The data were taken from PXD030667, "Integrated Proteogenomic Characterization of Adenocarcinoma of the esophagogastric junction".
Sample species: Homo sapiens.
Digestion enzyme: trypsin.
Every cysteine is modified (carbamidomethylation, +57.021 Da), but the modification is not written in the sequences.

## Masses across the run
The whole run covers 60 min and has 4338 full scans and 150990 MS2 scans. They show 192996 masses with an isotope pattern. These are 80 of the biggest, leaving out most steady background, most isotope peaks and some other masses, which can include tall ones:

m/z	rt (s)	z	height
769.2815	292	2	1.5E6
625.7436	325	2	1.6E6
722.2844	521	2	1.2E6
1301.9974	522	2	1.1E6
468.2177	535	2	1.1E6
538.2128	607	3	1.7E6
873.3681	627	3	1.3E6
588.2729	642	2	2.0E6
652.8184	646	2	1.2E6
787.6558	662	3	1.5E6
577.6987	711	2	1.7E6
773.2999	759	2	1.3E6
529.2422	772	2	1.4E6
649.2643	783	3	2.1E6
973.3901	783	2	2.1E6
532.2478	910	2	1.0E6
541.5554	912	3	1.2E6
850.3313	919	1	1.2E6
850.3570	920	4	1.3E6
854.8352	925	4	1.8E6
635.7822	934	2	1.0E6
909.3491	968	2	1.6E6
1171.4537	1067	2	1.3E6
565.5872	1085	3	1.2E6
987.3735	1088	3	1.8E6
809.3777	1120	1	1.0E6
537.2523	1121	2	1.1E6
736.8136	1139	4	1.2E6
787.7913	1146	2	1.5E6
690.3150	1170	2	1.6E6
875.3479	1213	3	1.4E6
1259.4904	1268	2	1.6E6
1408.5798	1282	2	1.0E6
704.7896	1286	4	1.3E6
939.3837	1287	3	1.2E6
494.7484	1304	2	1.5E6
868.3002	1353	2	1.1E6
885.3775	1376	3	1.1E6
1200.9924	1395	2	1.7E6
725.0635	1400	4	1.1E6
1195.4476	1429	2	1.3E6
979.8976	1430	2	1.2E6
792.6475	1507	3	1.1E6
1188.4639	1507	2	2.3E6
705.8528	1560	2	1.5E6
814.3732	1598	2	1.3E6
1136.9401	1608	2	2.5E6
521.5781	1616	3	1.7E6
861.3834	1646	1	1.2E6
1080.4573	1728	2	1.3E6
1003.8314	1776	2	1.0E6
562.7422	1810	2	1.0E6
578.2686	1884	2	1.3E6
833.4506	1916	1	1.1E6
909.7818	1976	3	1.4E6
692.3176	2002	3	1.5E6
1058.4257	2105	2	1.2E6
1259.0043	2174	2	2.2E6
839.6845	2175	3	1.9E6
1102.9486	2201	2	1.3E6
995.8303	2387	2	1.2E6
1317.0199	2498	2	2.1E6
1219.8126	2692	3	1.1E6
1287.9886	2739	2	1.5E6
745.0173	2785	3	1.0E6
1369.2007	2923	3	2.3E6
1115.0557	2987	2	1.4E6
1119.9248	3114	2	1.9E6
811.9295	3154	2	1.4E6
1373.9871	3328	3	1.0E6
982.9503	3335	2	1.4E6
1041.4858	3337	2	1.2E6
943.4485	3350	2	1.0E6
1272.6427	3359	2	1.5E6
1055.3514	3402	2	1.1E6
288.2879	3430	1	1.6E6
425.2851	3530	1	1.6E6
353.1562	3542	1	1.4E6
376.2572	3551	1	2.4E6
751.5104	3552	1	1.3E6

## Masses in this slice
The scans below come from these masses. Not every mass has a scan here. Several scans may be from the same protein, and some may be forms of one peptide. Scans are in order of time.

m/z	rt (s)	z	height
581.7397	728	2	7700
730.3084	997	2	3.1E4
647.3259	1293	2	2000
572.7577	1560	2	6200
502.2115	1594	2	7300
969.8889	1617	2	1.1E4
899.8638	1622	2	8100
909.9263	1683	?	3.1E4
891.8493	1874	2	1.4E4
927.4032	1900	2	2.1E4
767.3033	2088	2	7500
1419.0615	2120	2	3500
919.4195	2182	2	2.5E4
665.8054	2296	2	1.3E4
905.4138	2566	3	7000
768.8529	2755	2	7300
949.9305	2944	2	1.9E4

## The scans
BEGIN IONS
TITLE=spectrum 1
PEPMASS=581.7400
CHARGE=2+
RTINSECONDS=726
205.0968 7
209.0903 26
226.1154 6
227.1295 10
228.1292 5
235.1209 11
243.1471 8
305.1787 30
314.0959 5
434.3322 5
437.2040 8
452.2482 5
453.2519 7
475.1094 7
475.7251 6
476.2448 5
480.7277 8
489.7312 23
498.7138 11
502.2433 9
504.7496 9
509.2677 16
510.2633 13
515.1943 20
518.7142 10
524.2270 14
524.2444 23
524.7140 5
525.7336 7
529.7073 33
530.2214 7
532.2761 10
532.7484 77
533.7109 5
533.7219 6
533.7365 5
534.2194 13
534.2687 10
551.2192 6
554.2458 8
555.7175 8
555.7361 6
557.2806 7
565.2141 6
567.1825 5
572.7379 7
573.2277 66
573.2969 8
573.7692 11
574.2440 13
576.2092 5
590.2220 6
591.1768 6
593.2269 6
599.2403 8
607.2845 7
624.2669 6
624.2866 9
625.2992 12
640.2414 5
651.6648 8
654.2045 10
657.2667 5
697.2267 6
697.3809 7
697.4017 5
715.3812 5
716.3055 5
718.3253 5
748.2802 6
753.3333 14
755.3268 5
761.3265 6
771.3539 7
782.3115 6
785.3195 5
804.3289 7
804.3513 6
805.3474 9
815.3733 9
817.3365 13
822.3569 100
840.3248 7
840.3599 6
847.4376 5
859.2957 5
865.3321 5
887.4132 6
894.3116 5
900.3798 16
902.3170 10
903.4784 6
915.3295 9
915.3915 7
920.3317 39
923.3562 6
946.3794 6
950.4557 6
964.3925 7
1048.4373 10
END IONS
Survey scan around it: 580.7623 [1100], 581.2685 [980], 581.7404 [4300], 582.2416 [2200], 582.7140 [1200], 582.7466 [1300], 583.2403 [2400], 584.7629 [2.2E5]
Explained peaks:
  305.1787 y3
  452.2482 y4
  509.2677 y5
  624.2866 y6
  753.3333 y7
  920.3317 y8
  1048.4373 y9
  524.7140 y9++
  243.1471 b2
  654.2045 b5
  915.3295 b8
  822.3569 y8-H3PO4
  902.3170 y8-H2O
  950.4557 y9-H3PO4
  475.7251 y9-H3PO4++
  226.1154 b2-NH3
  817.3365 b8-H3PO4
  532.7484 precursor-H3PO4++
  572.7379 precursor-H2O++
  573.2277 precursor-NH3++
  205.0968 internal GF
Assignment: NKS[Phospho]EDGFGTK
ID confidence: 99%
Runners-up: none
From: Mediator of RNA polymerase II transcription subunit 13-like (MED13L, Q71F56)

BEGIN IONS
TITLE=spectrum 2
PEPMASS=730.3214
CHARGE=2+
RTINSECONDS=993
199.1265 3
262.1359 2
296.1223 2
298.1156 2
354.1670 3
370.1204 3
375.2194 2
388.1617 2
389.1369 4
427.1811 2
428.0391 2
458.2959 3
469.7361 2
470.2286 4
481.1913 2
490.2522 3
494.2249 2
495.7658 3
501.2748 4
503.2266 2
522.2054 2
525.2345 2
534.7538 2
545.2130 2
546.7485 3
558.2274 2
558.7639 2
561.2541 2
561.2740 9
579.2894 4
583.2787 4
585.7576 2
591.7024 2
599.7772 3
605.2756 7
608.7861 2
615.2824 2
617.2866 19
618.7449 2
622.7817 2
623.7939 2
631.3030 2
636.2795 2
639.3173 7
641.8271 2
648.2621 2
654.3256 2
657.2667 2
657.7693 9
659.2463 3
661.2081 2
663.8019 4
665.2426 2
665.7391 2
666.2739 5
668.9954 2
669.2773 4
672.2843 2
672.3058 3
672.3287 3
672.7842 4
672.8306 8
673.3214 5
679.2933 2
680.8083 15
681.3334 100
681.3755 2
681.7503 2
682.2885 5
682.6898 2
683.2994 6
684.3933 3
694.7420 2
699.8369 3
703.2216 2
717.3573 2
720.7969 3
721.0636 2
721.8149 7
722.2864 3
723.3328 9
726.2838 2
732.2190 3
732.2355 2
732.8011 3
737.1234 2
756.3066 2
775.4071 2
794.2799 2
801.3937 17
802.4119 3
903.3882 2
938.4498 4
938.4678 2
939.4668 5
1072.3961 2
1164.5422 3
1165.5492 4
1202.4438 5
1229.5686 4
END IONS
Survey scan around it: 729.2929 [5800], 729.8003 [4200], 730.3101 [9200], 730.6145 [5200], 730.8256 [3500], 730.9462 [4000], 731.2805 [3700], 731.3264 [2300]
Explained peaks:
  262.1359 y2
  375.2194 y3
  490.2522 y4
  605.2756 y5
  801.3937 y7
  938.4498 y8
  469.7361 y8++
  1164.5422 y10
  666.2739 y11++
  522.2054 b4
  659.2463 b5
  756.3066 b6
  657.2667 b11++
  525.2345 y9-H2O++
  617.2866 y11-H3PO4++
  657.7693 y11-NH3++
  561.2740 b5-H3PO4
  494.2249 b9-H3PO4++
  648.2621 b11-H2O++
  681.3334 precursor-H3PO4++
  721.8149 precursor-NH3++
  427.1811 internal PVDD
  1165.5492 y10 M+1
Assignment: KS[Phospho]PEHPVDDIDK
ID confidence: 99%
Runners-up: none
From: Bridge-like lipid transfer protein family member 2 (BLTP2, Q14667)

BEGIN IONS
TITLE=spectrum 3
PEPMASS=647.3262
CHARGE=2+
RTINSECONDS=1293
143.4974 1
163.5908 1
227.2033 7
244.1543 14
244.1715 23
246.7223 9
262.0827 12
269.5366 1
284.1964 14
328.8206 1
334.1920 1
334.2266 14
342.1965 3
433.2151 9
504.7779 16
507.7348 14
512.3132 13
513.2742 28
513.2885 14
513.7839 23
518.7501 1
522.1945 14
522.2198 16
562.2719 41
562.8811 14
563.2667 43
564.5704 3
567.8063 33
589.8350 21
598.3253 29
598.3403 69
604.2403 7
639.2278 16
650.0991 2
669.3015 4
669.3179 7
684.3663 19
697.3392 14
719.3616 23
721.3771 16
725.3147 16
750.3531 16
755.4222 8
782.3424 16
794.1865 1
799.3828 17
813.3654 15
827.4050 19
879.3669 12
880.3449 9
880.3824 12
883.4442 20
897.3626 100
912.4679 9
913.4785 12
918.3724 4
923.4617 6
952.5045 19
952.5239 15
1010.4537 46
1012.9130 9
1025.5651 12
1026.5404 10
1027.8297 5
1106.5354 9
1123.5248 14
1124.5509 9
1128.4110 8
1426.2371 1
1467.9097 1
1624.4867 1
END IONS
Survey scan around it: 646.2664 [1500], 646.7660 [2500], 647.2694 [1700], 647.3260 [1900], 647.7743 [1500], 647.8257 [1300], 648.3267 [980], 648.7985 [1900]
Explained peaks:
  782.3424 y6
  897.3626 y7
  1010.4537 y8
  1123.5248 y9
  562.2719 y9++
  284.1964 b3
  512.3132 b5
  755.4222 b7
  522.1945 y4-NH3
  684.3663 y6-H3PO4
  799.3828 y7-H3PO4
  879.3669 y7-H2O
  880.3449 y7-NH3
  912.4679 y8-H3PO4
  1025.5651 y9-H3PO4
  513.2885 y9-H3PO4++
  952.5045 b9-H3PO4
  598.3403 precursor-H3PO4++
Assignment: AVLIDKDQS[Phospho]PK
ID confidence: 99%
Runners-up: none
From: 3-hydroxyisobutyryl-CoA hydrolase, mitochondrial (HIBCH, Q6NVY1)

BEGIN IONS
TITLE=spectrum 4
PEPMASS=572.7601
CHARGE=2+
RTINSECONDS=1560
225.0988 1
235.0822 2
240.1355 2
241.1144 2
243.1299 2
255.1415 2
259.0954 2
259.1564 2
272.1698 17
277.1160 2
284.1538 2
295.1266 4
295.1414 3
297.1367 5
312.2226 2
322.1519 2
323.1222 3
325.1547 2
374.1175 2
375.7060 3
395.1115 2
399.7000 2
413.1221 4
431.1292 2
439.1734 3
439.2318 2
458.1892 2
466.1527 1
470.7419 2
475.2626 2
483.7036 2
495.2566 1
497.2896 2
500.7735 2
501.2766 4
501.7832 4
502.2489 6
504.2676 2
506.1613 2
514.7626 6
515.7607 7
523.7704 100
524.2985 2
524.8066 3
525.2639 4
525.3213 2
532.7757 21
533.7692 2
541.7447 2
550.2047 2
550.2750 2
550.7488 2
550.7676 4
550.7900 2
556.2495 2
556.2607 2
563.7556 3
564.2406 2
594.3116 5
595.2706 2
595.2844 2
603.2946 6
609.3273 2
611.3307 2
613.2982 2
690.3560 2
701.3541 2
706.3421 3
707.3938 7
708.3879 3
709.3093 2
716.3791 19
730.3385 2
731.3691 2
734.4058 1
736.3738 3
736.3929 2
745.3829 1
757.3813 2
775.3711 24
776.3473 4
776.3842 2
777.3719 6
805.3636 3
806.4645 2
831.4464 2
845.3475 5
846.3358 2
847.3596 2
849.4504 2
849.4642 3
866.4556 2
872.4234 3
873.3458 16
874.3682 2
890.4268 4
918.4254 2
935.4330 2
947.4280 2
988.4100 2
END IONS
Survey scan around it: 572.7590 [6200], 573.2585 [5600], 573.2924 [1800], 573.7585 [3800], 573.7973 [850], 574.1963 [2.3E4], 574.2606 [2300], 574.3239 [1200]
Explained peaks: no ion series assigned
Assignment: unknown

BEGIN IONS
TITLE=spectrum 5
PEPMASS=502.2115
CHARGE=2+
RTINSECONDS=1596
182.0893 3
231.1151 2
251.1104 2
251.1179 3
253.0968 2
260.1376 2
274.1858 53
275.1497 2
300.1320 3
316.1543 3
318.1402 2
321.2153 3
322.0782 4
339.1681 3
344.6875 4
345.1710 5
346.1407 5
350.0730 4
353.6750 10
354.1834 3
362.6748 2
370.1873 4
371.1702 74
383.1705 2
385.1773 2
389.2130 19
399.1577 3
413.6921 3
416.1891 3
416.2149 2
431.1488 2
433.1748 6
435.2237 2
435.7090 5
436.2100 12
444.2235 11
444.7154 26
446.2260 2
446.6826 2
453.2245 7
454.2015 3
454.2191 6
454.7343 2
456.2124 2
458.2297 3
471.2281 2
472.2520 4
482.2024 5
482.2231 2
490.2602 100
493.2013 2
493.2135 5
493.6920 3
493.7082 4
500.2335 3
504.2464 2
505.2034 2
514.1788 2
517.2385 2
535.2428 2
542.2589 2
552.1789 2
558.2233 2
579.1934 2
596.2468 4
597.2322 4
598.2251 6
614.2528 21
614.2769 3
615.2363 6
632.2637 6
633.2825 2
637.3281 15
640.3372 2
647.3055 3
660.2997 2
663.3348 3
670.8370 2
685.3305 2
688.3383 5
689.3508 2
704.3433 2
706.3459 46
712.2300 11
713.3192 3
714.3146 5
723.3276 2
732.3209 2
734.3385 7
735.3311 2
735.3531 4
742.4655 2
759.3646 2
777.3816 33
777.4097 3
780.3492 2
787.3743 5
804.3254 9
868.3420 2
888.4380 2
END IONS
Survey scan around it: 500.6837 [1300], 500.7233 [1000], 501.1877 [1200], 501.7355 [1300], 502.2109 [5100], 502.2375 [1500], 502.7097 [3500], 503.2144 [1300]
Explained peaks:
  274.1858 y2
  389.2130 y3
  490.2602 y4
  637.3281 y5
  804.3254 y6
  472.2520 y4-H2O
  706.3459 y6-H3PO4
  353.6750 y6-H3PO4++
  777.3816 y7-H3PO4
  182.0893 b2-H2O
  350.0730 b3-NH3
  416.1891 b4-H3PO4
  517.2385 b5-H3PO4
  632.2637 b6-H3PO4
  712.2300 b6-H2O
  453.2245 precursor-H3PO4++
  493.2135 precursor-H2O++
Assignment: QAS[Phospho]FTDVR
ID confidence: 99%
Runners-up: none
From: Intermembrane lipid transfer protein VPS13A (VPS13A, Q96RL7)

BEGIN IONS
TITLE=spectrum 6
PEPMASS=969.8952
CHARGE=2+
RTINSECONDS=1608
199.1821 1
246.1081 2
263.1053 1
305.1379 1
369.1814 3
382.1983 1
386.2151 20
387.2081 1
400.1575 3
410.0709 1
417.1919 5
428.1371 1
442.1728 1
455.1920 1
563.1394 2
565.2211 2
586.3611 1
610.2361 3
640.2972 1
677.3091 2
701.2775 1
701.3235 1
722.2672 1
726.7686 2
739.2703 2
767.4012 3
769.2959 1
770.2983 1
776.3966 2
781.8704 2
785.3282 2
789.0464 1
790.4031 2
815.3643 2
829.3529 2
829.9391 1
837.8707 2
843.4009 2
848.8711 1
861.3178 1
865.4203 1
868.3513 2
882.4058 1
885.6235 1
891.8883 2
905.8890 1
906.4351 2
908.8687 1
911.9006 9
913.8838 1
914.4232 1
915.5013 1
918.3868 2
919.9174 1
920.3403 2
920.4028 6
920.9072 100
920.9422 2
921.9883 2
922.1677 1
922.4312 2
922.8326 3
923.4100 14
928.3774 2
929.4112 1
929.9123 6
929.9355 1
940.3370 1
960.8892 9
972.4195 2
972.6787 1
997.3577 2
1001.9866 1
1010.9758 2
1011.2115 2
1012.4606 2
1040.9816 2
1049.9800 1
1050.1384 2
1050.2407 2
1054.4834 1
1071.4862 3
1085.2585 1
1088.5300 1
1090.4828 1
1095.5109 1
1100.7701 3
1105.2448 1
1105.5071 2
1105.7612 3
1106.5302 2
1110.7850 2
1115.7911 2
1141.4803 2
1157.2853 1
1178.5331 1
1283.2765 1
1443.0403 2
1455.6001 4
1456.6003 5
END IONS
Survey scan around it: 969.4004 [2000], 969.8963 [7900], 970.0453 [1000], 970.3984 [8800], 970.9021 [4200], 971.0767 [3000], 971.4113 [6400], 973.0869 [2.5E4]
Explained peaks:
  386.2151 y4
  610.2361 y6
  739.2703 y7
  997.3577 y9
  417.1919 b3
  829.3529 b7
  1071.4862 b9
  1012.4606 y10-H3PO4
  1455.6001 b13-H3PO4
  920.9072 precursor-H3PO4++
  960.8892 precursor-H2O++
  1456.6003 b13-H3PO4 M+1
Assignment: RMEPGEELEEEGS[Phospho]PGGR
ID confidence: 90%
Runners-up: none
From: UPF0696 protein C11orf68 (C11orf68, Q9H3H3)

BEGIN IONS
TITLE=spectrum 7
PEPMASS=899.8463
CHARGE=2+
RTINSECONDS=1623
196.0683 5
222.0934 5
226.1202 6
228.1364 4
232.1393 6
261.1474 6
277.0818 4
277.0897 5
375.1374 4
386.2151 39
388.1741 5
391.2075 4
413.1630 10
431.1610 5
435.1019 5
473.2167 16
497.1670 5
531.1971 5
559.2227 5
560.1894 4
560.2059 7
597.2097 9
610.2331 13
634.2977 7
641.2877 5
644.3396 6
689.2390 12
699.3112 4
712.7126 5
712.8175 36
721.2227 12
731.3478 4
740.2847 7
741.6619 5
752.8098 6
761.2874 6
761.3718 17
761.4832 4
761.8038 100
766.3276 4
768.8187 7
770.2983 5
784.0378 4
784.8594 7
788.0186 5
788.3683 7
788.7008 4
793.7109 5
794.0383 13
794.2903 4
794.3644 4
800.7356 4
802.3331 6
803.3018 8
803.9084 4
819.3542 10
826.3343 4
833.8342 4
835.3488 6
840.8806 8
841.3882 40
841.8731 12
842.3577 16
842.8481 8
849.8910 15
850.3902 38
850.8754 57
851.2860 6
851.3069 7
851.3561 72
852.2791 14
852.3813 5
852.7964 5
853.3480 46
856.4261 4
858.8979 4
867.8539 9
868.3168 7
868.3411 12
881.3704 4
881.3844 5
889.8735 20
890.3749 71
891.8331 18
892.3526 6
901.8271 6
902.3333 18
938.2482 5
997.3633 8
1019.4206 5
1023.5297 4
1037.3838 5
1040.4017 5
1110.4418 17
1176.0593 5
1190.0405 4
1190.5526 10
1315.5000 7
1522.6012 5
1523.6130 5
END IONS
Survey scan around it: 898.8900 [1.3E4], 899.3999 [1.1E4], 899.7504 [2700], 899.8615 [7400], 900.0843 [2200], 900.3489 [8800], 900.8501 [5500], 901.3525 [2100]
Relative to scan 6, the neutral mass is about 140.10 Da lighter. The peaks in common include scan 6's y4, y6 and y9. Moved by the same mass: that scan's b7 to 689.2390 (b6 here).
Explained peaks:
  232.1393 y2
  386.2151 y4
  610.2331 y6
  868.3168 y8
  997.3633 y9
  1110.4418 y10
  1522.6012 y14
  761.8038 y14++
  826.3343 y15++
  277.0818 b2
  431.1610 b4
  560.2059 b5
  689.2390 b6
  802.3331 b7
  641.2877 y7-H3PO4
  851.2860 y8-NH3
  712.8175 y14-H3PO4++
  752.8098 y14-H2O++
  1315.5000 b12-H3PO4
  413.1630 internal EPGE
  1523.6130 y14 M+1
Assignment: M[Oxidation]EPGEELEEEGS[Phospho]PGGR
ID confidence: 99%
Runners-up: none
From: UPF0696 protein C11orf68 (C11orf68, Q9H3H3)

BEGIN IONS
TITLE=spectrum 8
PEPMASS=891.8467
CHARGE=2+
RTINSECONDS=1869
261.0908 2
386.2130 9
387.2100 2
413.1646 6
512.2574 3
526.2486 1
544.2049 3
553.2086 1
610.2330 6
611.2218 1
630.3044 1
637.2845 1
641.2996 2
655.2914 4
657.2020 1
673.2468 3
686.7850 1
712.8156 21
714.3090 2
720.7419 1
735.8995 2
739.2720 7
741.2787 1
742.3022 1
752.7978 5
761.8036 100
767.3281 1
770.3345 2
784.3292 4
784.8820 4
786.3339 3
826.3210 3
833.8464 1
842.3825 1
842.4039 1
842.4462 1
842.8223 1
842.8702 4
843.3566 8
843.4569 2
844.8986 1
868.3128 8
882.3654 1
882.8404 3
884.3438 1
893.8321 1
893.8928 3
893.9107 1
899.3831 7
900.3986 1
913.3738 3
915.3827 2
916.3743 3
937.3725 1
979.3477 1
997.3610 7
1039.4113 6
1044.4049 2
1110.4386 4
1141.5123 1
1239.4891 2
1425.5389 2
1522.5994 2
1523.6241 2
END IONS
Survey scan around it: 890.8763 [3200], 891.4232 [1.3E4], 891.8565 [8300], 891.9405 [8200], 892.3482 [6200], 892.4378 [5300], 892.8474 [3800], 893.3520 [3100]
Relative to scan 7, the neutral mass is about 16.00 Da lighter. Recurring here: that scan's y4, y6, y8, y9, y10, y14, y14++ and y15++. Shifted by that mass: scan 7's b2 to 261.0908, b5 to 544.2049, b6 to 673.2468, b7 to 786.3339.
Explained peaks:
  386.2130 y4
  553.2086 y5
  610.2330 y6
  739.2720 y7
  868.3128 y8
  997.3610 y9
  1110.4386 y10
  1239.4891 y11
  1425.5389 y13
  1522.5994 y14
  761.8036 y14++
  826.3210 y15++
  261.0908 b2
  544.2049 b5
  673.2468 b6
  786.3339 b7
  915.3827 b8
  1044.4049 b9
  512.2574 y6-H3PO4
  641.2996 y7-H3PO4
  770.3345 y8-H3PO4
  899.3831 y9-H3PO4
  979.3477 y9-H2O
  1141.5123 y11-H3PO4
  712.8156 y14-H3PO4++
  752.7978 y14-H2O++
  842.8702 precursor-H3PO4++
  882.8404 precursor-H2O++
  413.1646 internal EPGE
  526.2486 internal PGEEL
  655.2914 internal PGEELE
Assignment: MEPGEELEEEGS[Phospho]PGGR
ID confidence: 99%
Runners-up: none
From: UPF0696 protein C11orf68 (C11orf68, Q9H3H3)

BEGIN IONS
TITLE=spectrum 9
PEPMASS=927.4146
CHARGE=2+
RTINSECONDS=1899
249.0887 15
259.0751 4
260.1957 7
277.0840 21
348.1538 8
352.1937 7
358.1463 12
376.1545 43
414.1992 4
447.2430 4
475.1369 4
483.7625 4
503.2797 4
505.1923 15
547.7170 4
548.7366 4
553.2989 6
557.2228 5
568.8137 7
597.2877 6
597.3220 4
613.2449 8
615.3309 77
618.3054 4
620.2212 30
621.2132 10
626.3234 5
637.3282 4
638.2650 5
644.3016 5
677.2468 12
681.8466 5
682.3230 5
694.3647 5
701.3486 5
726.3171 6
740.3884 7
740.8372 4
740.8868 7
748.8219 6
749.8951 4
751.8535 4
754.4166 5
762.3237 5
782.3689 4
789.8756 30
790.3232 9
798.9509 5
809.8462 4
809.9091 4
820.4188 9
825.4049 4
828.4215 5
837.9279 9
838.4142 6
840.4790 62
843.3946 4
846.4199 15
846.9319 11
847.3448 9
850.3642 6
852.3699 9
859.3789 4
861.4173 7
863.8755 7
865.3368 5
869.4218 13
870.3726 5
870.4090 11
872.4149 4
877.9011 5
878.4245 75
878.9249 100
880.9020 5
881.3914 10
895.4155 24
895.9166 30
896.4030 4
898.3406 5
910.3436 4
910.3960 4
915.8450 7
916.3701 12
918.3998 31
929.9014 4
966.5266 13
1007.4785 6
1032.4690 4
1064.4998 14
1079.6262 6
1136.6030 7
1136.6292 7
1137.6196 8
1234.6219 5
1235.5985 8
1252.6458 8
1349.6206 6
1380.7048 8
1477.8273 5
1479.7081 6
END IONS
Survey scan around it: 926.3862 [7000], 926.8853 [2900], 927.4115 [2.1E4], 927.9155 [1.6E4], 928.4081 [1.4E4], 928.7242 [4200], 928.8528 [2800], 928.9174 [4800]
Explained peaks:
  260.1957 y2
  615.3309 y5
  840.4790 y7
  1007.4785 y8
  1064.4998 y9
  1349.6206 y12
  277.0840 b2
  376.1545 b3
  505.1923 b4
  620.2212 b5
  677.2468 b6
  790.3232 b7
  847.3448 b8
  597.3220 y5-H2O
  966.5266 y9-H3PO4
  483.7625 y9-H3PO4++
  1136.6292 y11-H3PO4
  568.8137 y11-H3PO4++
  626.3234 y12-H3PO4++
  1380.7048 y13-H3PO4
  740.3884 y14-H3PO4++
  259.0751 b2-H2O
  358.1463 b3-H2O
  613.2449 b6-CH4SO
  916.3701 b9-H3PO4
  748.8219 b14-H3PO4++
  249.0887 a2
  348.1538 a3
  878.4245 precursor-H3PO4++
  895.4155 precursor-CH4SO++
  918.3998 precursor-H2O++
  740.8868 y14-H3PO4++ M+1
  878.9249 precursor-H3PO4++ M+1
  895.9166 precursor-CH4SO++ M+1
Assignment: M[Oxidation]EVEDGLGS[Phospho]PKPEEIK
ID confidence: 99%
Runners-up: none
From: Mediator of RNA polymerase II transcription subunit 13-like (MED13L, Q71F56)

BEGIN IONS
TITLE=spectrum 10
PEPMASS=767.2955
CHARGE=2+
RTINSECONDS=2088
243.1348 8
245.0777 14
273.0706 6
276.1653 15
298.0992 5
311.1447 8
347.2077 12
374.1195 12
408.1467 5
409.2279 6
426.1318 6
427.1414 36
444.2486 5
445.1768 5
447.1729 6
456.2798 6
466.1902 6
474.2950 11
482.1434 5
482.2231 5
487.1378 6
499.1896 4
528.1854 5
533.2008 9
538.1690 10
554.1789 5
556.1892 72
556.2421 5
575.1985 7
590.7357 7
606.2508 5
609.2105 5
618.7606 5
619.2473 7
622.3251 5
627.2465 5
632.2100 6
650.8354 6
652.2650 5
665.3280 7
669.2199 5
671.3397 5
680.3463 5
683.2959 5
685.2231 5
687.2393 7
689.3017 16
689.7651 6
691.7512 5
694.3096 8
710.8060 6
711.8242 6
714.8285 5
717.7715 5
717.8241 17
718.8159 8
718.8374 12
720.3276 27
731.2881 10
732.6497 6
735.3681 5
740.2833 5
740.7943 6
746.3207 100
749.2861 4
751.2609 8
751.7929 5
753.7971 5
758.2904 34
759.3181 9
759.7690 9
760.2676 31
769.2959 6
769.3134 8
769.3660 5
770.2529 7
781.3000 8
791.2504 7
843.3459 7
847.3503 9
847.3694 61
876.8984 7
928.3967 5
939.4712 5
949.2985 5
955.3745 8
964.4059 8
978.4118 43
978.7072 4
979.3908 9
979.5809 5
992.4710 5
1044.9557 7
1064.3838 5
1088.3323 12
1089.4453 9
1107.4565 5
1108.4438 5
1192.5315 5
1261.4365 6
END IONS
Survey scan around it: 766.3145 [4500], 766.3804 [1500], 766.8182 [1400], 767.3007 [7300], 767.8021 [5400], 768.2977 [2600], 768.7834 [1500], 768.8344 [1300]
Explained peaks:
  276.1653 y2
  347.2077 y3
  689.3017 y5
  746.3207 y6
  847.3694 y7
  978.4118 y8
  1107.4565 y9
  618.7606 y10++
  298.0992 b3
  427.1414 b4
  556.1892 b5
  687.2393 b6
  1088.3323 b9
  1089.4453 y9-H2O
  538.1690 b5-H2O
  669.2199 b6-H2O
  770.2529 b7-H2O
  758.2904 precursor-H2O++
  245.0777 internal DE
  374.1195 internal DEE
Assignment: [Gln->pyro-Glu]-QADEEMTGY[Phospho]VATR
ID confidence: 99%
Runners-up: none
From: Mitogen-activated protein kinase 11 (MAPK11, Q15759)

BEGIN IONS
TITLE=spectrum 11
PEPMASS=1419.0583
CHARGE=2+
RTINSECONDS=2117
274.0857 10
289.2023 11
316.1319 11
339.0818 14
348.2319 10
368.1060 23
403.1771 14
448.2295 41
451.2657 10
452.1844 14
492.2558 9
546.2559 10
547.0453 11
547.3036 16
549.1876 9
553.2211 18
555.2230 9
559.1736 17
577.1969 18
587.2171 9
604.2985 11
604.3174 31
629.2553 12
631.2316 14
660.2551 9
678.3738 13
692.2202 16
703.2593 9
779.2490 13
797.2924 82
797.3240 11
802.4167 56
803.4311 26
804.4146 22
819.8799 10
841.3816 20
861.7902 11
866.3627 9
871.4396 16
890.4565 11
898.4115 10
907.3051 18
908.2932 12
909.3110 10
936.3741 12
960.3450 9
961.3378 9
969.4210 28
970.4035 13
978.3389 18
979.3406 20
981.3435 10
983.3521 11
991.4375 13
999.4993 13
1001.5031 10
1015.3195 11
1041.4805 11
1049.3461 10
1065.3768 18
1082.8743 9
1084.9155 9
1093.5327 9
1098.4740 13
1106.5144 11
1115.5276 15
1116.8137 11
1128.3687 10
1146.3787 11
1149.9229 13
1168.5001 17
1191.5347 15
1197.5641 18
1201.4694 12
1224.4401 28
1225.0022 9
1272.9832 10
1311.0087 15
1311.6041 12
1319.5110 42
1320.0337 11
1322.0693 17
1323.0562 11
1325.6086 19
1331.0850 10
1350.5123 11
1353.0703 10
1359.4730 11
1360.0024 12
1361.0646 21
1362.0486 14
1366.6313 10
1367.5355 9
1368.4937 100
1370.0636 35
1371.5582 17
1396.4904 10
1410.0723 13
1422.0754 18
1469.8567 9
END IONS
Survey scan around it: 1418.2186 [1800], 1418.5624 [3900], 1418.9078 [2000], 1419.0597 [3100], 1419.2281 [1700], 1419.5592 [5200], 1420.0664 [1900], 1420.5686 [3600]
Explained peaks:
  448.2295 y3
  547.3036 y4
  604.3174 y5
  802.4167 y7
  969.4210 y8
  1325.6086 y11
  577.1969 b6
  779.2490 b8
  907.3051 b9
  978.3389 b10
  1065.3768 b11
  871.4396 y8-H3PO4
  999.4993 y9-H3PO4
  1272.9832 y24-NH3++
  559.1736 b6-H2O
  960.3450 b10-H2O
  961.3378 b10-NH3
  1370.0636 precursor-H3PO4++
  1410.0723 precursor-H2O++
  979.3406 b10 M+1
Assignment: MGSDGESDQASGTSSDEVQS[Phospho]PTGVCLR
ID confidence: 90%
Runners-up: none
From: Cyclin-dependent kinase 17 (CDK17, Q00537)

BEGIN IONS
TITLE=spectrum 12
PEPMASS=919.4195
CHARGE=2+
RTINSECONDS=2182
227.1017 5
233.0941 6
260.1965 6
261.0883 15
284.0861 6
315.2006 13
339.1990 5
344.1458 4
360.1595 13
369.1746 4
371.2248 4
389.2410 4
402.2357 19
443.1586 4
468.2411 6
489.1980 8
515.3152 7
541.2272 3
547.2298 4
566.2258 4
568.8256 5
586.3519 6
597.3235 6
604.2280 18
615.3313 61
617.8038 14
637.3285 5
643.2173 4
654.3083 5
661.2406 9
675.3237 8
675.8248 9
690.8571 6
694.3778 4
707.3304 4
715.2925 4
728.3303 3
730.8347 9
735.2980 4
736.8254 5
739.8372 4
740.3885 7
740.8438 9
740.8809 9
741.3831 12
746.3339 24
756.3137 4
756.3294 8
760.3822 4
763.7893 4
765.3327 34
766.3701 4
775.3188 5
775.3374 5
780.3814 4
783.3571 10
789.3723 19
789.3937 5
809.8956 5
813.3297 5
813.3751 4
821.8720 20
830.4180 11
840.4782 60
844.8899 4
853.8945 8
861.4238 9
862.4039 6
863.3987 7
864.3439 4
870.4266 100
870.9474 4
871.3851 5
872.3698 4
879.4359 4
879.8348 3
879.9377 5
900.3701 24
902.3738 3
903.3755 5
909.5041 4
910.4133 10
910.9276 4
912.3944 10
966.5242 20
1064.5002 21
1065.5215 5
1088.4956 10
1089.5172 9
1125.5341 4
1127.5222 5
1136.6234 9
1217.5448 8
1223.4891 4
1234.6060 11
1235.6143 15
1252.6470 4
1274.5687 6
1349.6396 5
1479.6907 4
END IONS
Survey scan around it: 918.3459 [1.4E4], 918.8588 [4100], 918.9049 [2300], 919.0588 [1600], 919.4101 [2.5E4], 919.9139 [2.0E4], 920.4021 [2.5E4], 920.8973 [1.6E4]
Compared with scan 9, the neutral mass is about 15.99 Da lighter. The peaks in common include that scan's y2, y5, y7, y9 and y12. Shifted by that mass: scan 9's b2 to 261.0883, b3 to 360.1595, b4 to 489.1980, b5 to 604.2280, b6 to 661.2406.
Explained peaks:
  260.1965 y2
  389.2410 y3
  615.3313 y5
  840.4782 y7
  1064.5002 y9
  1234.6060 y11
  617.8038 y11++
  1349.6396 y12
  675.3237 y12++
  739.8372 y13++
  789.3723 y14++
  853.8945 y15++
  261.0883 b2
  360.1595 b3
  489.1980 b4
  604.2280 b5
  661.2406 b6
  1223.4891 b11
  371.2248 y3-H2O
  597.3235 y5-H2O
  909.5041 y8-H3PO4
  966.5242 y9-H3PO4
  1136.6234 y11-H3PO4
  568.8256 y11-H3PO4++
  690.8571 y13-H3PO4++
  730.8347 y13-H2O++
  740.3885 y14-H3PO4++
  780.3814 y14-H2O++
  844.8899 y15-H2O++
  756.3294 b7-H2O
  813.3297 b8-H2O
  900.3701 b9-H3PO4
  1125.5341 b11-H3PO4
  740.8438 b14-H3PO4++
  233.0941 a2
  870.4266 precursor-H3PO4++
  910.4133 precursor-H2O++
  227.1017 internal PE
  344.1458 internal VED
  694.3778 internal PKPEEI
  675.8248 y12++ M+1
  1235.6143 y11 M+1
Assignment: MEVEDGLGS[Phospho]PKPEEIK
ID confidence: 99%
Runners-up: none
From: Mediator of RNA polymerase II transcription subunit 13-like (MED13L, Q71F56)

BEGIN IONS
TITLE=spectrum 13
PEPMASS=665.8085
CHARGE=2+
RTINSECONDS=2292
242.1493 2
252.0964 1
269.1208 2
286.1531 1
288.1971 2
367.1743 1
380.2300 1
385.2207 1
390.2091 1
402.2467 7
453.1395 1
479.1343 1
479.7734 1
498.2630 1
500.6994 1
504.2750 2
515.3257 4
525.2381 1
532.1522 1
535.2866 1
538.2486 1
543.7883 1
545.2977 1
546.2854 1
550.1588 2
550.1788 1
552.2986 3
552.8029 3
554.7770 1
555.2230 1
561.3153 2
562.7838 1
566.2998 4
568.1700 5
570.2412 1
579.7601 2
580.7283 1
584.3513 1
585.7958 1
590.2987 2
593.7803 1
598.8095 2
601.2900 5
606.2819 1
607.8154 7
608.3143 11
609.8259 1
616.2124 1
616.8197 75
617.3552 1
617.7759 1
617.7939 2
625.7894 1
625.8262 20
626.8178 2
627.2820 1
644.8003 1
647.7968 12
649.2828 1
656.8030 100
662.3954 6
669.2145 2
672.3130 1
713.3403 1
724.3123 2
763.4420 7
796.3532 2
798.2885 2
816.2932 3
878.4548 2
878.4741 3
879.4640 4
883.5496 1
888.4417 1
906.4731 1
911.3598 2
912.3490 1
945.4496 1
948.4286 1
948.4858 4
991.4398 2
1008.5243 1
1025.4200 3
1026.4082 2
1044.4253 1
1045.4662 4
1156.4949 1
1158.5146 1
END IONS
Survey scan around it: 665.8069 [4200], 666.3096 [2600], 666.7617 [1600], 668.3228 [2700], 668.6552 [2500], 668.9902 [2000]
Explained peaks:
  402.2467 y3
  515.3257 y4
  662.3954 y5
  763.4420 y6
  878.4741 y7
  1045.4662 y8
  601.2900 y9++
  286.1531 b2
  568.1700 b4
  669.2145 b5
  816.2932 b6
  1156.4949 b9
  385.2207 y3-NH3
  552.2986 y9-H3PO4++
  269.1208 b2-NH3
  550.1588 b4-H2O
  798.2885 b6-H2O
  911.3598 b7-H2O
  912.3490 b7-NH3
  945.4496 b8-H3PO4
  1025.4200 b8-H2O
  1026.4082 b8-NH3
  570.2412 b9-NH3++
  616.8197 precursor-H3PO4++
  656.8030 precursor-H2O++
  552.8029 y9-H3PO4++ M+1
Assignment: ERS[Phospho]DTFINLR
ID confidence: 99%
Runners-up: none
From: Calpain-2 catalytic subunit (CAPN2, P17655)

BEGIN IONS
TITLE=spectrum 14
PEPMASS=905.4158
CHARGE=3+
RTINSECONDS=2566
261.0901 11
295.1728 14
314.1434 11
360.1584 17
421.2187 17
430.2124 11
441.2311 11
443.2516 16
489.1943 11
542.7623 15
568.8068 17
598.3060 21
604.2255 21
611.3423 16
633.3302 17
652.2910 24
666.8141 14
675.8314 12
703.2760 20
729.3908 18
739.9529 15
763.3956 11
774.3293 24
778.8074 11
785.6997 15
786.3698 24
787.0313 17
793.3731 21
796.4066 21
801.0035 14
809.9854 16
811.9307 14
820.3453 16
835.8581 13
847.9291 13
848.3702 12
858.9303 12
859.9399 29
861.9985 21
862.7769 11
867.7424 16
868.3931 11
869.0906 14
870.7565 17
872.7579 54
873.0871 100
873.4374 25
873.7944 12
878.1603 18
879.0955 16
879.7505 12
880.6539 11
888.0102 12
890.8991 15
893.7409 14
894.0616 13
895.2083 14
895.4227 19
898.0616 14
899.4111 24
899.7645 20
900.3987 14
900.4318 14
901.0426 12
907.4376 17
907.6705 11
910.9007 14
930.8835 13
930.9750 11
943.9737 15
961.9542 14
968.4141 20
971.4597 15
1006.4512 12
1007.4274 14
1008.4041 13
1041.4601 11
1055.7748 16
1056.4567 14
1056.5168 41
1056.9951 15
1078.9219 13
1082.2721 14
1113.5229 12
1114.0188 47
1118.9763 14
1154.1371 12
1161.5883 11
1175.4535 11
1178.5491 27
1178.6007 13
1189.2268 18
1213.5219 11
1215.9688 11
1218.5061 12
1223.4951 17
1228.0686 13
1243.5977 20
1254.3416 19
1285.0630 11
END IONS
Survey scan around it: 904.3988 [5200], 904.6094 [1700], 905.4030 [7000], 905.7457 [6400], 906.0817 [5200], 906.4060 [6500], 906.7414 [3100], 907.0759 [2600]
Against scan 12, this peptide measures about 876.40 Da heavier. The peaks in common include scan 12's b2, b3, b4, b5 and b11. Shifted by that mass, divided by the ion's charge: scan 12's y12++ to 1113.5229 (y19++ here).
Explained peaks:
  633.3302 y5
  895.4227 y7
  568.8068 y9++
  1113.5229 y19++
  785.6997 y20+++
  261.0901 b2
  360.1584 b3
  489.1943 b4
  604.2255 b5
  774.3293 b7
  1223.4951 b11
  1041.4601 b18++
  961.9542 y16-H2O++
  1178.6007 y21-H3PO4++
  872.7579 precursor-H3PO4+++
  899.4111 precursor-H2O+++
  873.0871 precursor-H3PO4+++ M+1
Assignment: MEVEDGLGS[Phospho]PKPEEIKDFSYVHK
ID confidence: 90%
Runners-up: none
From: Mediator of RNA polymerase II transcription subunit 13-like (MED13L, Q71F56)

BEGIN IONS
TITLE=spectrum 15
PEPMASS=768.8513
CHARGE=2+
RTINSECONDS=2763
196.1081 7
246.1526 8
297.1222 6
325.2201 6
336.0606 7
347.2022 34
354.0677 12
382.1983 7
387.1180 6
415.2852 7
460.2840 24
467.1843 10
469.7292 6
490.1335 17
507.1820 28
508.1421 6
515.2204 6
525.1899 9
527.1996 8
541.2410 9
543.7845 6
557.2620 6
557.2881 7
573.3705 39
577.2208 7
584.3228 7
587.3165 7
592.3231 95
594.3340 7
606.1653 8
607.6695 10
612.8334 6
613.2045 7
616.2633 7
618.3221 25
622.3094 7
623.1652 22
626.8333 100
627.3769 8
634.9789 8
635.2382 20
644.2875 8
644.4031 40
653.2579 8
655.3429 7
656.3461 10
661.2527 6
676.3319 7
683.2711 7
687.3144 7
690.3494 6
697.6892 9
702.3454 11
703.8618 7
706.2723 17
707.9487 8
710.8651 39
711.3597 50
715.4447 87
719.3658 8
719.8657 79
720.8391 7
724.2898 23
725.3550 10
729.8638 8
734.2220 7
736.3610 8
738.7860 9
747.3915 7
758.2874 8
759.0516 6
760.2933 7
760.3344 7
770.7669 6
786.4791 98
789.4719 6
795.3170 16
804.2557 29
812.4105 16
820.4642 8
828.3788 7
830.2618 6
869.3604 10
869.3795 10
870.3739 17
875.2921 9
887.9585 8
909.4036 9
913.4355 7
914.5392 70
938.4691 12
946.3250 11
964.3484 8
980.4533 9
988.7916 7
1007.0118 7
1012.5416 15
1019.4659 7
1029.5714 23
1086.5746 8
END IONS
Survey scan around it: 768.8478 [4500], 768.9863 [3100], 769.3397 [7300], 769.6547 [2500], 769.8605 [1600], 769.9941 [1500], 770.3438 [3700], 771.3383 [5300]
Explained peaks:
  246.1526 y2
  347.2022 y3
  460.2840 y4
  573.3705 y5
  644.4031 y6
  715.4447 y7
  786.4791 y8
  914.5392 y9
  1029.5714 y10
  1086.5746 y11
  592.3231 y12++
  354.0677 b3
  508.1421 b5
  623.1652 b6
  964.3484 b10
  627.3769 y6-NH3
  1012.5416 y10-NH3
  626.8333 y13-H3PO4++
  655.3429 y14-H3PO4++
  336.0606 b3-H2O
  490.1335 b5-H2O
  525.1899 b6-H3PO4
  653.2579 b7-H3PO4
  724.2898 b8-H3PO4
  804.2557 b8-H2O
  795.3170 b9-H3PO4
  875.2921 b9-H2O
  946.3250 b10-H2O
  719.8657 precursor-H3PO4++
  760.3344 precursor-NH3++
Assignment: EGS[Phospho]PGDQAAALLTAR
ID confidence: 99%
Runners-up: none
From: Isoform 2 of Zinc finger protein 655 (ZNF655, Q8N720-2)

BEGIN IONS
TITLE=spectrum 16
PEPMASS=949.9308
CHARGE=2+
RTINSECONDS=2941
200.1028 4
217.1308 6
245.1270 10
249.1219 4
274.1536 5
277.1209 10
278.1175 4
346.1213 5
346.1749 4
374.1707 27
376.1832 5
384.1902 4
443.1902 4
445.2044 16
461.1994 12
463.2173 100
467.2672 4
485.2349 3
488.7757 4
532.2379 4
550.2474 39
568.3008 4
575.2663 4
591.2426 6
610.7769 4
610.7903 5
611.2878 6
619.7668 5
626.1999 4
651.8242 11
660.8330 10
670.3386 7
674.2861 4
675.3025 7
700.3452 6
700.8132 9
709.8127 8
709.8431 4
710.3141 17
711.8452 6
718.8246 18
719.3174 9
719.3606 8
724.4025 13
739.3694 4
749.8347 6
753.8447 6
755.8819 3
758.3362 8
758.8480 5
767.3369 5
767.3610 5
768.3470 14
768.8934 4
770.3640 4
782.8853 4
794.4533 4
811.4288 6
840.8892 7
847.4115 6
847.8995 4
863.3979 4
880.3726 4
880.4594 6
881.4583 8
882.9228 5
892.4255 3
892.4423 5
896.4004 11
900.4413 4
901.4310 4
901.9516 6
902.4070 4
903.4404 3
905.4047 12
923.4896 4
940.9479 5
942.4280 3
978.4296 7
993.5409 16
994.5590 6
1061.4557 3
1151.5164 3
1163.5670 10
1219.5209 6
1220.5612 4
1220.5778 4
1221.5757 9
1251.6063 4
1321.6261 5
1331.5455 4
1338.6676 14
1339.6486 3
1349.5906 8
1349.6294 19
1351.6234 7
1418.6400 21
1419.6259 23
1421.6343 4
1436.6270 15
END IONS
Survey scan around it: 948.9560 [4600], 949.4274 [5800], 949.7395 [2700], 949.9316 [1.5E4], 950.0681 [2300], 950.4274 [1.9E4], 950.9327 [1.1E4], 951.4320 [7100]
Explained peaks:
  463.2173 y4
  550.2474 y5
  1331.5455 y11
  200.1028 b2
  568.3008 b6
  724.4025 b7
  811.4288 b8
  978.4296 b9
  1220.5612 b11
  610.7903 b11++
  1349.5906 b12
  675.3025 b12++
  1436.6270 b13
  718.8246 b13++
  767.3610 b14++
  840.8892 b15++
  905.4047 b16++
  445.2044 y4-H2O
  532.2379 y5-H2O
  880.4594 b9-H3PO4
  993.5409 b10-H3PO4
  1338.6676 b13-H3PO4
  1418.6400 b13-H2O
  1419.6259 b13-NH3
  709.8127 b13-H2O++
  710.3141 b13-NH3++
  758.3362 b14-H2O++
  758.8480 b14-NH3++
  896.4004 b16-H2O++
  217.1308 internal PF-CO
  245.1270 internal PF
  346.1213 internal EES
  374.1707 internal PFE
  461.1994 internal ESPF
  611.2878 b11++ M+1
Assignment: AQTGPLRSS[Phospho]LEESPFEA
ID confidence: 80%
Runners-up: AQTGPLRS[Phospho]SLEESPFEA 15%
From: Magnesium-dependent phosphatase 1 (MDP1, Q86V88)

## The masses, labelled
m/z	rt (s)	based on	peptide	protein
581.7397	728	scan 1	NKS[Phospho]EDGFGTK	MED13L
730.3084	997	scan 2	KS[Phospho]PEHPVDDIDK	BLTP2
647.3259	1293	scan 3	AVLIDKDQS[Phospho]PK	HIBCH
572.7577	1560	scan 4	unknown	-
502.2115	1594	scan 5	QAS[Phospho]FTDVR	VPS13A
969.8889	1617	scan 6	RMEPGEELEEEGS[Phospho]PGGR	C11orf68
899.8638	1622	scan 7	M[Oxidation]EPGEELEEEGS[Phospho]PGGR	C11orf68
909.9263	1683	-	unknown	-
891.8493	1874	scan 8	MEPGEELEEEGS[Phospho]PGGR	C11orf68
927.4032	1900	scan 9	M[Oxidation]EVEDGLGS[Phospho]PKPEEIK	MED13L
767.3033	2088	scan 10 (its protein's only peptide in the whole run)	[Gln->pyro-Glu]-QADEEMTGY[Phospho]VATR	MAPK11 (rests on one peptide)
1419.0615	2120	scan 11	MGSDGESDQASGTSSDEVQS[Phospho]PTGVCLR	CDK17
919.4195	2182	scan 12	MEVEDGLGS[Phospho]PKPEEIK	MED13L
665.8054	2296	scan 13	ERS[Phospho]DTFINLR	CAPN2
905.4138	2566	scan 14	MEVEDGLGS[Phospho]PKPEEIKDFSYVHK	MED13L
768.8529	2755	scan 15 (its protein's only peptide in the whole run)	EGS[Phospho]PGDQAAALLTAR	ZNF655 (rests on one peptide)
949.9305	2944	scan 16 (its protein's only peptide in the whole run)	AQTGPLRSS[Phospho]LEESPFEA (site uncertain)	MDP1 (rests on one peptide)

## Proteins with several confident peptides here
- Scans 1, 9, 12 and 14: 3 peptides of Mediator of RNA polymerase II transcription subunit 13-like (MED13L, Q71F56). These scans cover residues 745-754 and 915-937 of its 2210 residues.
- Scans 6, 7 and 8: 2 peptides of UPF0696 protein C11orf68 (C11orf68, Q9H3H3). These scans cover residues 41-57 of its 292 residues.